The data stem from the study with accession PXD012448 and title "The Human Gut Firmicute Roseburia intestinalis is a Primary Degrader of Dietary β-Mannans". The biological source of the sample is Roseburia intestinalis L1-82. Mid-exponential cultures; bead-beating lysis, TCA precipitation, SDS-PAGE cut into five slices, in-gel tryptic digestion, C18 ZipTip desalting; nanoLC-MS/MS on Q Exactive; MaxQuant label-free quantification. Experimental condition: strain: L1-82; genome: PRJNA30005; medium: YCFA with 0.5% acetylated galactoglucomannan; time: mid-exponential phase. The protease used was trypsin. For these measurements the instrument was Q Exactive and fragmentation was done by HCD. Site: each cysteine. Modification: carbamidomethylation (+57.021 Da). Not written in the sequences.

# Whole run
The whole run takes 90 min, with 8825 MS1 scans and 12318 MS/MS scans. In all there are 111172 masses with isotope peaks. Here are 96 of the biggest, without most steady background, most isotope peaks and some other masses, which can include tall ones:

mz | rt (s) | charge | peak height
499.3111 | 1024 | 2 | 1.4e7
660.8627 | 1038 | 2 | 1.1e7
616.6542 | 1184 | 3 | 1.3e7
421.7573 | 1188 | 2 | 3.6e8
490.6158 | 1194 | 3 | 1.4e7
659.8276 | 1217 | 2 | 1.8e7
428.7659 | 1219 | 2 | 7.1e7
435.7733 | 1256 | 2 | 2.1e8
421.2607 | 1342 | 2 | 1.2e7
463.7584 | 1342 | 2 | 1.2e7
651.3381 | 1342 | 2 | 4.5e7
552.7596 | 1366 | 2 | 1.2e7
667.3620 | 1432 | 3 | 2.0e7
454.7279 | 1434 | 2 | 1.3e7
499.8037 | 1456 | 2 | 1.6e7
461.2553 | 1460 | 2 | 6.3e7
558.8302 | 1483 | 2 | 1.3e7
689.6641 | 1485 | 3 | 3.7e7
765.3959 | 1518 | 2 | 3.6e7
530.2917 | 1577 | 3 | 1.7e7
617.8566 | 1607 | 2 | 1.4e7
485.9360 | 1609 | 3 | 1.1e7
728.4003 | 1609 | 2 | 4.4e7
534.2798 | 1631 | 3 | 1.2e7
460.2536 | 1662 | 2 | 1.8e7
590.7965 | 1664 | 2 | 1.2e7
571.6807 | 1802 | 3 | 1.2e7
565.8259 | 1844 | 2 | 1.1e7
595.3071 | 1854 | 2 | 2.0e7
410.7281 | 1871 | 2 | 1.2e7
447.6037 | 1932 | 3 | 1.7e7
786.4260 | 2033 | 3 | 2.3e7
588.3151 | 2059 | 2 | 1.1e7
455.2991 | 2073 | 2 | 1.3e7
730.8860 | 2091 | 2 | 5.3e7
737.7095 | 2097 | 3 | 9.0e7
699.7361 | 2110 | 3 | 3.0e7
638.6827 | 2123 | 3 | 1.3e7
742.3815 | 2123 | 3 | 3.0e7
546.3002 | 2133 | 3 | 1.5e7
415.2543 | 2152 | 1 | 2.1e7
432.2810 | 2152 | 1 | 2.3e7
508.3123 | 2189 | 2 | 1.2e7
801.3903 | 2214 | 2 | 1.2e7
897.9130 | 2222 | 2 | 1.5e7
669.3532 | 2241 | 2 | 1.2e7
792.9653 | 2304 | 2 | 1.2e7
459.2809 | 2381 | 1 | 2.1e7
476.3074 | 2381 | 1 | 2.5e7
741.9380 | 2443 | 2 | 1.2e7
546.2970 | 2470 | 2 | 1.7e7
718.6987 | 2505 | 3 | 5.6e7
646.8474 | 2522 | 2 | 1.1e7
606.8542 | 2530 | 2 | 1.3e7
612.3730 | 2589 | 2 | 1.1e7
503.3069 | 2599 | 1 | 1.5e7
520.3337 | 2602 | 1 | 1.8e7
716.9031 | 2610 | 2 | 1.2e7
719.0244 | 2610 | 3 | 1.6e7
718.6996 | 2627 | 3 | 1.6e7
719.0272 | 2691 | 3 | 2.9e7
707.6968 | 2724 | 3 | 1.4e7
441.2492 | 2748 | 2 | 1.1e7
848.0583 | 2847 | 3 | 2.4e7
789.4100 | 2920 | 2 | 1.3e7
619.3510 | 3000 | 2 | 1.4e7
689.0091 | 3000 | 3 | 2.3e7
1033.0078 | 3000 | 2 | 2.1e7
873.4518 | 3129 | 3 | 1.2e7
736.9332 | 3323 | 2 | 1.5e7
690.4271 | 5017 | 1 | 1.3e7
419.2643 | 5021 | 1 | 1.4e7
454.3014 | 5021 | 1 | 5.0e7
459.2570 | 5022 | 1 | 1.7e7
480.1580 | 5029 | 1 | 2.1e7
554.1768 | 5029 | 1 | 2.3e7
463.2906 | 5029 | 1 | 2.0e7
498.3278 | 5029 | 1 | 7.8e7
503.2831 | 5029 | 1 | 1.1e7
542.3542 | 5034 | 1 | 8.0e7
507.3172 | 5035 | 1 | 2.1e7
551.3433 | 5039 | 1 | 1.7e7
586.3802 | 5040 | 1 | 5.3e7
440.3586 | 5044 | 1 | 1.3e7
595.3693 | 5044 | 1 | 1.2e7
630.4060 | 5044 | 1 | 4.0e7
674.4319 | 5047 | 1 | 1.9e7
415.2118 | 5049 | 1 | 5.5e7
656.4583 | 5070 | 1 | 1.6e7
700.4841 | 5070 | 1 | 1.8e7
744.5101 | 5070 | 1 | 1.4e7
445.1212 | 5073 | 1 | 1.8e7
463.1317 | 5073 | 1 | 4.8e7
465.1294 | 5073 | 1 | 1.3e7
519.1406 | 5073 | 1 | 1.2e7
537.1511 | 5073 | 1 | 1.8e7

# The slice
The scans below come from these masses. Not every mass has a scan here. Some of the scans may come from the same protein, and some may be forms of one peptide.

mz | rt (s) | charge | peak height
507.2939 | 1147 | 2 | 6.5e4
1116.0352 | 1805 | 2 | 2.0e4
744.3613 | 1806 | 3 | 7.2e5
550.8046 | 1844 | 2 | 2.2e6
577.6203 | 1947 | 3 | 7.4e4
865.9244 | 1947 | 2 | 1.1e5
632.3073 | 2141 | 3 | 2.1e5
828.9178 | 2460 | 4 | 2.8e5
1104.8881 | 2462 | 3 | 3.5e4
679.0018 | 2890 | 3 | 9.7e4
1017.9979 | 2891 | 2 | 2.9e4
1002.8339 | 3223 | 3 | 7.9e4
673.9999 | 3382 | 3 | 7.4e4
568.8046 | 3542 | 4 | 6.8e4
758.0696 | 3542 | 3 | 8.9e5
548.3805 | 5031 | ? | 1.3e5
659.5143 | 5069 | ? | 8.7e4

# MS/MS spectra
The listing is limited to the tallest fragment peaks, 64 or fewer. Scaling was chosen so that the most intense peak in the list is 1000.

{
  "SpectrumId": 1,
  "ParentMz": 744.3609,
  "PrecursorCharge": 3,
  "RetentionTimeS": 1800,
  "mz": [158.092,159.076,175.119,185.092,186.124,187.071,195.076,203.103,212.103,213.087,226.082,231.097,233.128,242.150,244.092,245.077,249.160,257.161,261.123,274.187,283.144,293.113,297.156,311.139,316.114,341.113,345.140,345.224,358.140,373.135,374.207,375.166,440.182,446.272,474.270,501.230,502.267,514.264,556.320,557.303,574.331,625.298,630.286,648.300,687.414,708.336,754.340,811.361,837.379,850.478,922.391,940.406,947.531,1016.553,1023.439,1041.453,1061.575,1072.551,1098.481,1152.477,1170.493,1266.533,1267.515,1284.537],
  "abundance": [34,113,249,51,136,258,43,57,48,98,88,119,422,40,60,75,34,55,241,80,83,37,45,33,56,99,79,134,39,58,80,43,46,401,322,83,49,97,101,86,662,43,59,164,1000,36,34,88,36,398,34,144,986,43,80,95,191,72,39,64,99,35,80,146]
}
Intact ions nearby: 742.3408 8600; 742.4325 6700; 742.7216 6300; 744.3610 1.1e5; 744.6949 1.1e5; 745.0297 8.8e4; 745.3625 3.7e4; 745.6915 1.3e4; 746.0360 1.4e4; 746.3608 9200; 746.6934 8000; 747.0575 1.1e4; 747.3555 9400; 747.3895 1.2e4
Likeliest peptide: ADEGKFYETENPYLQTAVR
Probability: 99%
From: Iron-sulfur cluster carrier protein (apbC, A0AAQ2Z8T2)
Peak assignments: 158.09 = y1-NH3; 159.08 = a2; 175.12 = y1; 186.12 = internal GK; 187.07 = b2; 203.10 = internal ET-CO; 212.10 = internal NP; 213.09 = internal ET-H2O; 226.08 = internal EN-H2O; 231.10 = internal ET; 233.13 = internal PY-CO; 242.15 = internal LQ; 244.09 = internal EN; 245.08 = internal DE; 257.16 = y2-NH3; 261.12 = internal PY; 274.19 = y2; 283.14 = internal FY-CO; 293.11 = internal YE; 311.14 = internal FY; 316.11 = b3; 345.14 = a4; 345.22 = y3; 373.14 = b4; 374.21 = internal PYL; 375.17 = internal NPY; 440.18 = internal FYE; 446.27 = y4; 474.27 = y8²⁺; 501.23 = b5; 502.27 = internal PYLQ; 556.32 = y5-H2O; 557.30 = y5-NH3; 574.33 = y5; 630.29 = b6-H2O; 648.30 = b6; 687.41 = y6; 811.36 = b7; 850.48 = y7; 922.39 = b8-H2O; 940.41 = b8; 947.53 = y8; 1023.44 = b9-H2O; 1041.45 = b9; 1061.58 = y9; 1152.48 = b10-H2O; 1170.49 = b10; 1266.53 = b11-H2O; 1267.52 = b11-NH3; 1284.54 = b11

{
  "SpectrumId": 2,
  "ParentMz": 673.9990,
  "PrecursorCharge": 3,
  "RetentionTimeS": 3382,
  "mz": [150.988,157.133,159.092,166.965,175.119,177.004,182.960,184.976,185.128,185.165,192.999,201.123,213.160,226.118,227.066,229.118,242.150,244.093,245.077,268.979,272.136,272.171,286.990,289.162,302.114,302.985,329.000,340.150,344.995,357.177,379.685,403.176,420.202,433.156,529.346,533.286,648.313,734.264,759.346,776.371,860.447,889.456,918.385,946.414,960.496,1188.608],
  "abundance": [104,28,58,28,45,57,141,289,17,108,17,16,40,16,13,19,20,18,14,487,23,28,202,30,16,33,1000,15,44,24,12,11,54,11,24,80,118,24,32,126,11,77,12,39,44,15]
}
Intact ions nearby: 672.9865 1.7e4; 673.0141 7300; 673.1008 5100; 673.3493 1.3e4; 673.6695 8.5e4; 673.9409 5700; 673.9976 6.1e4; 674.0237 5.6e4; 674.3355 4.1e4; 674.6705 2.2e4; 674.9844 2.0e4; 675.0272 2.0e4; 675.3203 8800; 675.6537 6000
Likeliest peptide: VIWDSTEDLALQDIMNR picked at isotope +1
Probability: 99%
From: Penicillinase repressor (blaI, C7G783)
Peak assignments: 159.09 = imm(W); 175.12 = y1; 185.17 = a2; 213.16 = b2; 272.14 = y2-NH3; 289.16 = y2; 357.18 = internal LQD; 379.69 = y6-H2O²⁺; 403.18 = y3-NH3; 420.20 = y3; 433.16 = internal DSTE; 533.29 = y4; 648.31 = y5; 759.35 = y6-NH3; 776.37 = y6; 889.46 = y7; 946.41 = b8; 960.50 = y8; 1188.61 = y10

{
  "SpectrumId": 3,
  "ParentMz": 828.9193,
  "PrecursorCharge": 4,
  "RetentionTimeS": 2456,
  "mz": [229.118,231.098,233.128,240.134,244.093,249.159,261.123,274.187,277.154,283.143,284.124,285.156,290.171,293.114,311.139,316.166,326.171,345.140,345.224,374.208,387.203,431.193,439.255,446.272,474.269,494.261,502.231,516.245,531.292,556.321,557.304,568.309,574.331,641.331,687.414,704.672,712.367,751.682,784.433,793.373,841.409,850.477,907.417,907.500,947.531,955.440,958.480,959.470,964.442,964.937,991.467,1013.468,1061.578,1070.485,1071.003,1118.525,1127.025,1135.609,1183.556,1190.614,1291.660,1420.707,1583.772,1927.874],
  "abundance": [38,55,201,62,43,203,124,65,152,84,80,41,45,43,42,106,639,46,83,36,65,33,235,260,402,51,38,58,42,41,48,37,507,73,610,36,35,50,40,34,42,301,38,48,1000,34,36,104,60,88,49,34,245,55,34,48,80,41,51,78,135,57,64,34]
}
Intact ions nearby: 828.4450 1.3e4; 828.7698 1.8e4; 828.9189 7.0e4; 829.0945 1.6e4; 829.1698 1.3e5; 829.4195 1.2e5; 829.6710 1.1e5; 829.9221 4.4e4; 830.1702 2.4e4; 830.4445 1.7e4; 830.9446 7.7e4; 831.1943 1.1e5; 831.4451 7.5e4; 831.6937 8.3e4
Compared with scan 1, this peptide measures about 1081.59 Da heavier. Recurring here: that scan's y3, y4, y5, y6, y7, y8, y8²⁺ and y9.
Likeliest peptide: IPLDPAFAEKADEGKFYETENPYLQTAVR
Probability: 98%
From: Iron-sulfur cluster carrier protein (apbC, A0AAQ2Z8T2)
Peak assignments: 229.12 = internal LD; 231.10 = internal ET; 233.13 = internal PY-CO; 244.09 = internal EN; 249.16 = internal YL-CO; 261.12 = internal PY; 274.19 = y2; 277.15 = internal YL; 283.14 = internal FY-CO; 284.12 = internal DPA; 293.11 = internal YE; 311.14 = internal FY; 316.17 = internal PAF; 326.17 = internal PLD; 345.14 = internal TEN; 345.22 = y3; 374.21 = internal PYL; 387.20 = internal PAFA; 431.19 = internal DPAF; 439.26 = b4; 446.27 = y4; 474.27 = y8²⁺; 494.26 = internal PLDPA; 516.25 = internal PAFAE; 531.29 = y9²⁺; 556.32 = y5-H2O; 557.30 = y5-NH3; 568.31 = b11-H2O²⁺; 574.33 = y5; 641.33 = internal PLDPAF; 687.41 = y6; 850.48 = y7; 947.53 = y8; 958.48 = y16²⁺; 1061.58 = y9; 1135.61 = b11-H2O; 1183.56 = b21²⁺; 1190.61 = y10; 1291.66 = y11; 1420.71 = y12; 1583.77 = y13

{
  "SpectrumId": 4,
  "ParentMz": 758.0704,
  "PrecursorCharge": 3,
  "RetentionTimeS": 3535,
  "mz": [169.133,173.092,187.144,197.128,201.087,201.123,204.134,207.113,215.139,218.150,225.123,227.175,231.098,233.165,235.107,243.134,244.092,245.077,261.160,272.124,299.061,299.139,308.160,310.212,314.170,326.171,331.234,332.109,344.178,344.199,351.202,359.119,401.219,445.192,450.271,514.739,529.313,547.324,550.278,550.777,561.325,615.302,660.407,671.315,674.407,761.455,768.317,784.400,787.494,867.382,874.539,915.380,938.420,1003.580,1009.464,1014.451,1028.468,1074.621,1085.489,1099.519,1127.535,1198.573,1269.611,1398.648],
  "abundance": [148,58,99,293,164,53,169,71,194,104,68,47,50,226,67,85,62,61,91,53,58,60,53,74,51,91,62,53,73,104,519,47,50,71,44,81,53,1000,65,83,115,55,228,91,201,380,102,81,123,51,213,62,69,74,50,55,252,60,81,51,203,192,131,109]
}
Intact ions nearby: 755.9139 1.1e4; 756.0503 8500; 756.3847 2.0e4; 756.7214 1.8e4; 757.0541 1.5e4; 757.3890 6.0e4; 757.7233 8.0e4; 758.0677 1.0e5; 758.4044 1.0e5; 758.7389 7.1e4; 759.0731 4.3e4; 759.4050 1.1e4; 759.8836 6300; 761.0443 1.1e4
Likeliest peptide: LFGESHIEDVAAELTLPVFGK
Probability: 99%
From: Iron-sulfur cluster carrier protein (apbC, A0AAQ2Z8T2)
Peak assignments: 169.13 = internal PV-CO; 173.09 = internal AE-CO; 187.14 = internal LT-CO; 197.13 = internal PV; 201.09 = internal AE; 204.13 = y2; 215.14 = internal LT; 225.12 = internal IE-H2O; 233.17 = a2; 243.13 = internal IE; 245.08 = internal ED; 261.16 = b2; 272.12 = internal AAE; 310.21 = internal LPV; 314.17 = internal AEL; 344.20 = internal PVF; 351.20 = y3; 401.22 = internal PVFG; 450.27 = y4; 514.74 = b9²⁺; 547.32 = y5; 660.41 = y6; 671.32 = b6; 761.46 = y7; 784.40 = b7; 874.54 = y8; 1003.58 = y9; 1028.47 = b9; 1074.62 = y10; 1127.54 = b10; 1198.57 = b11; 1269.61 = b12; 1398.65 = b13

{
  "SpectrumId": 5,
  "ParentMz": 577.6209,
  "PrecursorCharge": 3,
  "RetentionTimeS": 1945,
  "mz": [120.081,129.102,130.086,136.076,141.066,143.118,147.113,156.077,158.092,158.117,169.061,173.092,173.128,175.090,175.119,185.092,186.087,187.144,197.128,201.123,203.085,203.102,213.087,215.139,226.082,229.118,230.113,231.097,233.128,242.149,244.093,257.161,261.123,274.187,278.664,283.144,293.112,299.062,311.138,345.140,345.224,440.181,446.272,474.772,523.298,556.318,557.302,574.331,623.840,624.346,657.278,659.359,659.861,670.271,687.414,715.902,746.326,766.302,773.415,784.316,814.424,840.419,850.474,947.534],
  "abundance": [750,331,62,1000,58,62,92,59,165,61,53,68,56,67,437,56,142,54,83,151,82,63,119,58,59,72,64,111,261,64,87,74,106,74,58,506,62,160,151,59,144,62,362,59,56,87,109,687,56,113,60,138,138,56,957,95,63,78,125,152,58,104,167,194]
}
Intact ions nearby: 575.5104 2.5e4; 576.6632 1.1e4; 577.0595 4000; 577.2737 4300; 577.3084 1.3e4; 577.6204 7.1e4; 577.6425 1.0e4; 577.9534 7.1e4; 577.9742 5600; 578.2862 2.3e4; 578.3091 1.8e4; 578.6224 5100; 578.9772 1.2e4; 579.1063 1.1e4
Compared with scan 1, the neutral mass is about 500.22 Da lighter. Recurring here: that scan's y1, y2, y3, y4, y5, y6, y7 and y8. Shifted by that mass: scan 1's b7 to 311.14 (b2 here), b8 to 440.18 (b3 here), b10 to 670.27 (b5 here), b11 to 784.32 (b6 here).
Likeliest peptide: FYETENPYLQTAVR
Probability: 99%
From: Iron-sulfur cluster carrier protein (apbC, A0AAQ2Z8T2)
Peak assignments: 120.08 = imm(F); 136.08 = imm(Y); 158.09 = y1-NH3; 173.09 = internal TA; 175.12 = y1; 203.10 = internal ET-CO; 213.09 = internal ET-H2O; 226.08 = internal EN-H2O; 230.11 = internal QT; 231.10 = internal ET; 233.13 = internal PY-CO; 242.15 = internal LQ; 244.09 = internal EN; 257.16 = y2-NH3; 261.12 = internal PY; 274.19 = y2; 278.66 = y5-H2O²⁺; 283.14 = a2; 293.11 = internal YE; 311.14 = b2; 345.14 = internal TEN; 345.22 = y3; 440.18 = b3; 446.27 = y4; 556.32 = y5-H2O; 557.30 = y5-NH3; 574.33 = y5; 670.27 = b5; 687.41 = y6; 766.30 = b6-H2O; 784.32 = b6; 850.47 = y7; 947.53 = y8

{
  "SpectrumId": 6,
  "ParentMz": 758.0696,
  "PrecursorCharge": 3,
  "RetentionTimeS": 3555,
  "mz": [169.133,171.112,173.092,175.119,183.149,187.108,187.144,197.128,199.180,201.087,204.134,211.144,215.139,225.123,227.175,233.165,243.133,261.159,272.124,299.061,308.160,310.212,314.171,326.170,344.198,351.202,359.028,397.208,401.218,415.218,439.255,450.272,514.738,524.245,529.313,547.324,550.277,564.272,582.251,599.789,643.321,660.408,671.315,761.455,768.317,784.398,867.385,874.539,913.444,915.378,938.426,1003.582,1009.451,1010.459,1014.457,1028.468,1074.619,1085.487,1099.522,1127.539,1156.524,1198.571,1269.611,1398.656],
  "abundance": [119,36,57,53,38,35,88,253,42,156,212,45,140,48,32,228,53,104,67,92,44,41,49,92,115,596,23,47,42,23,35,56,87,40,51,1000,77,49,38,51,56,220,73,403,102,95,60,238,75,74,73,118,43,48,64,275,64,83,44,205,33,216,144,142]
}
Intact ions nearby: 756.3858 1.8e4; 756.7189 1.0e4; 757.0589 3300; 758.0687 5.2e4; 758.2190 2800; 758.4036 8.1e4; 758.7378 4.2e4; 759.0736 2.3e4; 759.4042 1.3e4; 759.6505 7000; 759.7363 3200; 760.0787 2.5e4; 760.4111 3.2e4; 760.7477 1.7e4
Same precursor as scan 4 and at about the same time. Shared peaks include that scan's y3, y4, y5, y6, y7, y8, y9 and y10.
Likeliest peptide: LFGESHIEDVAAELTLPVFGK
Probability: 99%
From: Iron-sulfur cluster carrier protein (apbC, A0AAQ2Z8T2)
Peak assignments: 169.13 = internal PV-CO; 171.11 = internal VA; 173.09 = internal AE-CO; 183.15 = internal LP-CO; 187.11 = y2-NH3; 187.14 = internal LT-CO; 197.13 = internal PV; 201.09 = internal AE; 204.13 = y2; 211.14 = internal LP; 215.14 = internal LT; 225.12 = internal IE-H2O; 233.17 = a2; 243.13 = internal IE; 261.16 = b2; 272.12 = internal AAE; 310.21 = internal LPV; 314.17 = internal AEL; 344.20 = internal PVF; 351.20 = y3; 401.22 = internal PVFG; 415.22 = internal AELT; 450.27 = y4; 514.74 = b9²⁺; 547.32 = y5; 564.27 = b10²⁺; 599.79 = b11²⁺; 643.32 = a6; 660.41 = y6; 671.32 = b6; 761.46 = y7; 784.40 = b7; 874.54 = y8; 913.44 = b8; 1003.58 = y9; 1010.46 = b9-H2O; 1028.47 = b9; 1074.62 = y10; 1127.54 = b10; 1198.57 = b11; 1269.61 = b12; 1398.66 = b13

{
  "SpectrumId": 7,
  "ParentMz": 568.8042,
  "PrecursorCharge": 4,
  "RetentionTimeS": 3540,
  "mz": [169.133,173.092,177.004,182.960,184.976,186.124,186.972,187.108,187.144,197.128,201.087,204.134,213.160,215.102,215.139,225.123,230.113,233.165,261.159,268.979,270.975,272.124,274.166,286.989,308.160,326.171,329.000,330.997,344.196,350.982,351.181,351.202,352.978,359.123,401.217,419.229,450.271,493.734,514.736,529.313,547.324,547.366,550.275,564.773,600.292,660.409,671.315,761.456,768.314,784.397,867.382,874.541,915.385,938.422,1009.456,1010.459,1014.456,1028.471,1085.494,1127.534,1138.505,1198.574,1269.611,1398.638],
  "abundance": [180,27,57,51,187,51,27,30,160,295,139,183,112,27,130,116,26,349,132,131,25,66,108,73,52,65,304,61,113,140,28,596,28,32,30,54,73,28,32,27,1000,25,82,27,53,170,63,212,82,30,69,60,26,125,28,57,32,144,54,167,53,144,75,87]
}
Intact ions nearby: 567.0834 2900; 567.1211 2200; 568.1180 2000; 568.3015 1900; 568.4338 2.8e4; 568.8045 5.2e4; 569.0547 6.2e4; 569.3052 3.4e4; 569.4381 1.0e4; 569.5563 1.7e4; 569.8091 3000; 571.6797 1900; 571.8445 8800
Same neutral mass as scan 6, in a different charge state and at about the same time. Shared peaks include that scan's b12, y2, y3, y4, y5, y6, y7 and y8.
Likeliest peptide: LFGESHIEDVAAELTLPVFGK
Probability: 99%
From: Iron-sulfur cluster carrier protein (apbC, A0AAQ2Z8T2)
Peak assignments: 169.13 = internal PV-CO; 173.09 = internal AE-CO; 186.12 = y2-H2O; 187.11 = y2-NH3; 187.14 = internal LT-CO; 197.13 = internal PV; 201.09 = internal AE; 204.13 = y2; 215.10 = internal DV; 215.14 = internal LT; 233.17 = a2; 261.16 = b2; 272.12 = internal AAE; 274.17 = y5²⁺; 344.20 = internal PVF; 351.20 = y3; 401.22 = internal PVFG; 450.27 = y4; 514.74 = b9²⁺; 547.32 = y5; 660.41 = y6; 671.32 = b6; 761.46 = y7; 784.40 = b7; 874.54 = y8; 1010.46 = b9-H2O; 1028.47 = b9; 1127.53 = b10; 1198.57 = b11; 1269.61 = b12

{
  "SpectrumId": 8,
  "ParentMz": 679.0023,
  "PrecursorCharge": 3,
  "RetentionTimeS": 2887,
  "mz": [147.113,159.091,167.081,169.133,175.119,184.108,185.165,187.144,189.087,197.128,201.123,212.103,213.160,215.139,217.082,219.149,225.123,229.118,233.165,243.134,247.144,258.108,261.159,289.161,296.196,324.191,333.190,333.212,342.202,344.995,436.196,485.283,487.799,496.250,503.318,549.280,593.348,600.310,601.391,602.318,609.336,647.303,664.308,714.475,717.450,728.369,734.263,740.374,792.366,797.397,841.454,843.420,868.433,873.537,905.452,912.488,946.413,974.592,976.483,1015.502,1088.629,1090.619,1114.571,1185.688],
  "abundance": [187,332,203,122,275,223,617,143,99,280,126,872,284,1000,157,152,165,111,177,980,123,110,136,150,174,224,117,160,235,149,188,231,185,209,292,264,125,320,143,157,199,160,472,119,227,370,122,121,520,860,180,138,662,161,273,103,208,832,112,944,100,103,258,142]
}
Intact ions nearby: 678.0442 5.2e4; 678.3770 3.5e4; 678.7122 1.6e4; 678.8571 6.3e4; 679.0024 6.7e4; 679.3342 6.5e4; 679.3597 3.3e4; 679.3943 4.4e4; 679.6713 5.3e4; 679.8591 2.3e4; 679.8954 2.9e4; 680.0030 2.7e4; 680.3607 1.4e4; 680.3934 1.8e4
Likeliest peptide: VIWDSTEDLALQDIM(ox)NR
Probability: 99%
From: Penicillinase repressor (blaI, C7G783)
Peak assignments: 159.09 = imm(W); 175.12 = y1; 185.17 = a2; 213.16 = b2; 289.16 = y2; 436.20 = y3; 485.28 = y4-CH4SO; 496.25 = b4-H2O; 549.28 = y4; 600.31 = y5-CH4SO; 664.31 = y5; 728.37 = y6-CH4SO; 792.37 = y6; 841.45 = y7-CH4SO; 905.45 = y7; 912.49 = y8-CH4SO; 946.41 = b8; 976.48 = y8
Likely also present: FLEQEPVVSEGVTIGLSVK, 3+, precursor 677.71. Ions: 147.11 = y1; 261.16 = b2; 333.21 = y3; 503.32 = y5; 647.30 = b5; 717.45 = y7; 843.42 = b7; 873.54 = y9

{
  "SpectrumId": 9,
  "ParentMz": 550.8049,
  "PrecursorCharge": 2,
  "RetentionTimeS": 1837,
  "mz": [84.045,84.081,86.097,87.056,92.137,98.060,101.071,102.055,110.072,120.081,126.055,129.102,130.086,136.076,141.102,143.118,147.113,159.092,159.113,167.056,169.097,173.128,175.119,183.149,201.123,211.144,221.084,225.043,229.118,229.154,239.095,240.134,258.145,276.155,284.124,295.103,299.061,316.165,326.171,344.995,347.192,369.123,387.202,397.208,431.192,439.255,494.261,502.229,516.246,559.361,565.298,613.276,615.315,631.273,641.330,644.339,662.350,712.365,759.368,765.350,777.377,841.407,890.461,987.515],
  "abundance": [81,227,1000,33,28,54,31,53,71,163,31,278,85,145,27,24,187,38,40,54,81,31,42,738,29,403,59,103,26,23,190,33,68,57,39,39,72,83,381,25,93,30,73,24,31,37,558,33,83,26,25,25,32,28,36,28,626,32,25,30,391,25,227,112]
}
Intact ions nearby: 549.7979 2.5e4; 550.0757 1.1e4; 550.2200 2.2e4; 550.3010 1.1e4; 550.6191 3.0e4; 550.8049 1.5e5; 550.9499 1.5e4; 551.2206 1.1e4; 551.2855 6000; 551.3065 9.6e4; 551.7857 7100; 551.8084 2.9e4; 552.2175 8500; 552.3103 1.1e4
Likeliest peptide: IPLDPAFAEK
Probability: 99%
From: Iron-sulfur cluster carrier protein (apbC, A0AAQ2Z8T2)
Peak assignments: 84.05 = imm(E-H2O); 84.08 = imm(K-NH3); 86.10 = imm(L/I); 102.06 = imm(E); 120.08 = imm(F); 129.10 = y1-H2O; 130.09 = y1-NH3; 141.10 = internal PA-CO; 147.11 = y1; 169.10 = internal PA; 183.15 = a2; 201.12 = internal LD-CO; 211.14 = b2; 229.12 = internal LD; 258.15 = y2-H2O; 276.16 = y2; 284.12 = internal DPA; 316.17 = internal PAF; 326.17 = internal PLD; 347.19 = y3; 387.20 = internal PAFA; 397.21 = internal LDPA; 431.19 = internal DPAF; 439.26 = b4; 494.26 = y4; 516.25 = internal PAFAE; 565.30 = y5; 641.33 = internal PLDPAF; 644.34 = y6-H2O; 662.35 = y6; 759.37 = y7-H2O; 777.38 = y7; 890.46 = y8; 987.52 = y9

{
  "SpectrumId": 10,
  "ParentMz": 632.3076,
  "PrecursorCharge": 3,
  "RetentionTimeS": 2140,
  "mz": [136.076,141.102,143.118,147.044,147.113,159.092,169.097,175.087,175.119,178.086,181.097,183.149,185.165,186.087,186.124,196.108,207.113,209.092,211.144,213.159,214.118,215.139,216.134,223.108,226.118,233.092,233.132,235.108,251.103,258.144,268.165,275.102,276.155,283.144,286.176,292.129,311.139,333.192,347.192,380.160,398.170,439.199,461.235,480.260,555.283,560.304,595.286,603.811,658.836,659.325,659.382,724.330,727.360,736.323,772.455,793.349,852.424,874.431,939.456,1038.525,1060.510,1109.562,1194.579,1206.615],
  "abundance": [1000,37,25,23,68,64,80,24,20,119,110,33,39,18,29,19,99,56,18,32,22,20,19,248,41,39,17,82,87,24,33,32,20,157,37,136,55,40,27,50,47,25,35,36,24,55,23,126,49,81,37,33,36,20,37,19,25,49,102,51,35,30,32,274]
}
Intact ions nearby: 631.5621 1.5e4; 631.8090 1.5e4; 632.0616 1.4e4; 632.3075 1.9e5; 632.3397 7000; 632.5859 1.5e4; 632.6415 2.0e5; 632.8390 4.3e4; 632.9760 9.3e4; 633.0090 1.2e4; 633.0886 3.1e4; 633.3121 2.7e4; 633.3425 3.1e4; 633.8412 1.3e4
Likeliest peptide: YSFYQPAVSKEDFWK
Probability: 99%
From: Penicillinase repressor (blaI, C7G783)
Peak assignments: 136.08 = imm(Y); 141.10 = internal PA-CO; 147.11 = y1; 159.09 = imm(W); 169.10 = internal PA; 207.11 = internal SF-CO; 216.13 = internal SK; 223.11 = a2; 226.12 = internal QP; 233.09 = b2-H2O; 235.11 = internal SF; 251.10 = b2; 258.14 = internal KE; 268.17 = internal PAV; 283.14 = internal FY-CO; 292.13 = internal YQ; 311.14 = internal FY; 333.19 = y2; 380.16 = b3-H2O; 398.17 = b3; 439.20 = internal FYQ; 480.26 = y3; 555.28 = y9²⁺; 595.29 = y4; 603.81 = y10²⁺; 658.84 = y11-H2O²⁺; 659.33 = y11-NH3²⁺; 724.33 = y5; 852.42 = y6; 939.46 = y7; 1038.53 = y8; 1109.56 = y9; 1206.62 = y10

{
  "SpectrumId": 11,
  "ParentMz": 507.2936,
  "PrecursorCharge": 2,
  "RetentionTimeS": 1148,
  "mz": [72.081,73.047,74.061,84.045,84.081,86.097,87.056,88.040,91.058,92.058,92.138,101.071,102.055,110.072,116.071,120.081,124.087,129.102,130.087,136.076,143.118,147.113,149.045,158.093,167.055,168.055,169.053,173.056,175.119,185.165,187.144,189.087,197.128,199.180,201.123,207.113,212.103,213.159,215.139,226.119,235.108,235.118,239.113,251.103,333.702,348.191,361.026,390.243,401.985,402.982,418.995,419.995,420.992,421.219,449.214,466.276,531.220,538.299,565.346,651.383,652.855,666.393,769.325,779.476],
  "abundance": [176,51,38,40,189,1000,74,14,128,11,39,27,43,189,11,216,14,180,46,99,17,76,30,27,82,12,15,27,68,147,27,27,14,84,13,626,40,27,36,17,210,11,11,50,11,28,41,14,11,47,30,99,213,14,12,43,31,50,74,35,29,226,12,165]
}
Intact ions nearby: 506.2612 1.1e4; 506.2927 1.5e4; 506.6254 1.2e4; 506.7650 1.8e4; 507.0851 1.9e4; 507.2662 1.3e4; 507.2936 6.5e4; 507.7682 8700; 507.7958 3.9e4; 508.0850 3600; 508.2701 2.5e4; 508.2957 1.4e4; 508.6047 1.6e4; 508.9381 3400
Likeliest peptide: SFLTVYRK
Probability: 98%
From: Penicillinase repressor (blaI, C7G783)
Peak assignments: 72.08 = imm(V); 74.06 = imm(T); 84.08 = imm(K-NH3); 86.10 = imm(L/I); 120.08 = imm(F); 129.10 = y1-H2O; 130.09 = y1-NH3; 136.08 = imm(Y); 147.11 = y1; 187.14 = internal LT-CO; 197.13 = internal LT-H2O; 201.12 = internal TV; 207.11 = a2; 215.14 = internal LT; 235.11 = b2; 333.70 = y5²⁺; 348.19 = b3; 390.24 = y6²⁺; 466.28 = y3; 565.35 = y4; 666.39 = y5; 779.48 = y6

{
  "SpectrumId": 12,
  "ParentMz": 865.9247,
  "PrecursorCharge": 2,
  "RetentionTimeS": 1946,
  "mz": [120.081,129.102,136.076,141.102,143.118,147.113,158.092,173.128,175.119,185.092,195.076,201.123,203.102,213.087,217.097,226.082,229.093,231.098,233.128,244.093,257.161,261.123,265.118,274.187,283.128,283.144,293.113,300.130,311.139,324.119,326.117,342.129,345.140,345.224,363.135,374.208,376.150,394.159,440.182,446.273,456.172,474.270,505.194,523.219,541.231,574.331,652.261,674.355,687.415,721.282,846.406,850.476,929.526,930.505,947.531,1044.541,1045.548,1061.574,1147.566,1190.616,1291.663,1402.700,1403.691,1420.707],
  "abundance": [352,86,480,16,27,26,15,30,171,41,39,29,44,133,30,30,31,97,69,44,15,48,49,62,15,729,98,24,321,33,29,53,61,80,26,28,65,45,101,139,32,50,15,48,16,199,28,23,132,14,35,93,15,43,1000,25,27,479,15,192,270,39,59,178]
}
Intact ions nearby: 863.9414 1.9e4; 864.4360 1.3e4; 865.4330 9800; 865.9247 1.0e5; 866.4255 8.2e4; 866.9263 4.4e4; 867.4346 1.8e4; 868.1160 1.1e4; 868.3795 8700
The same neutral mass as scan 5, in a different charge state and at about the same time. Shared peaks include scan 5's y1, y2, y3, y4, y5, y6, y7 and y8.
Likeliest peptide: FYETENPYLQTAVR
Probability: 99%
From: Iron-sulfur cluster carrier protein (apbC, A0AAQ2Z8T2)
Peak assignments: 120.08 = imm(F); 136.08 = imm(Y); 158.09 = y1-NH3; 175.12 = y1; 203.10 = internal ET-CO; 213.09 = internal ET-H2O; 226.08 = internal EN-H2O; 231.10 = internal ET; 233.13 = internal PY-CO; 244.09 = internal EN; 257.16 = y2-NH3; 261.12 = internal PY; 265.12 = internal YE-CO; 274.19 = y2; 283.14 = a2; 293.11 = internal YE; 311.14 = b2; 345.14 = internal TEN; 345.22 = y3; 374.21 = internal PYL; 376.15 = internal YET-H2O; 394.16 = internal YET; 440.18 = b3; 446.27 = y4; 474.27 = y8²⁺; 523.22 = b4-H2O; 541.23 = b4; 574.33 = y5; 652.26 = b5-H2O; 674.36 = internal PYLQTA; 687.42 = y6; 850.48 = y7; 929.53 = y8-H2O; 930.51 = y8-NH3; 947.53 = y8; 1044.54 = y9-NH3; 1045.55 = y9-NH3 isotope; 1061.57 = y9; 1190.62 = y10; 1291.66 = y11; 1402.70 = y12-H2O; 1403.69 = y12-NH3; 1420.71 = y12

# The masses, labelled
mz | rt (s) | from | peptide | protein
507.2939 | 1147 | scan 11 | SFLTVYRK | blaI
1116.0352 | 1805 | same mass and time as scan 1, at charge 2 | ADEGKFYETENPYLQTAVR | apbC
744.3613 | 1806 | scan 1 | ADEGKFYETENPYLQTAVR | apbC
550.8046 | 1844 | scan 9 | IPLDPAFAEK | apbC
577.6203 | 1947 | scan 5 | FYETENPYLQTAVR | apbC
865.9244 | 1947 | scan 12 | FYETENPYLQTAVR | apbC
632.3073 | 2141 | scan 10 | YSFYQPAVSKEDFWK | blaI
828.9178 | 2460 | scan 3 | IPLDPAFAEKADEGKFYETENPYLQTAVR | apbC
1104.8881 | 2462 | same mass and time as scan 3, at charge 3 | IPLDPAFAEKADEGKFYETENPYLQTAVR | apbC
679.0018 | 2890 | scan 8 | VIWDSTEDLALQDIM(ox)NR | blaI
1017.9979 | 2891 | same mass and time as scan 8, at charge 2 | VIWDSTEDLALQDIM(ox)NR | blaI
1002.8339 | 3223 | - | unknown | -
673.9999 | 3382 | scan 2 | VIWDSTEDLALQDIMNR picked at isotope +1 | blaI
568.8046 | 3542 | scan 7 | LFGESHIEDVAAELTLPVFGK | apbC
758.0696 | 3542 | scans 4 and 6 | LFGESHIEDVAAELTLPVFGK | apbC
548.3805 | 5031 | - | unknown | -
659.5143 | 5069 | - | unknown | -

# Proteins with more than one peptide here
- Scans 1, 3, 4, 5, 6, 7, 9 and 12: 5 peptides of Iron-sulfur cluster carrier protein (apbC, A0AAQ2Z8T2). These scans cover residues 228-277 of its 286 residues.
- Scans 2, 8, 10 and 11: 3 peptides of Penicillinase repressor (blaI, C7G783). These scans cover residues 16-32, 57-64 and 67-81 of its 124 residues.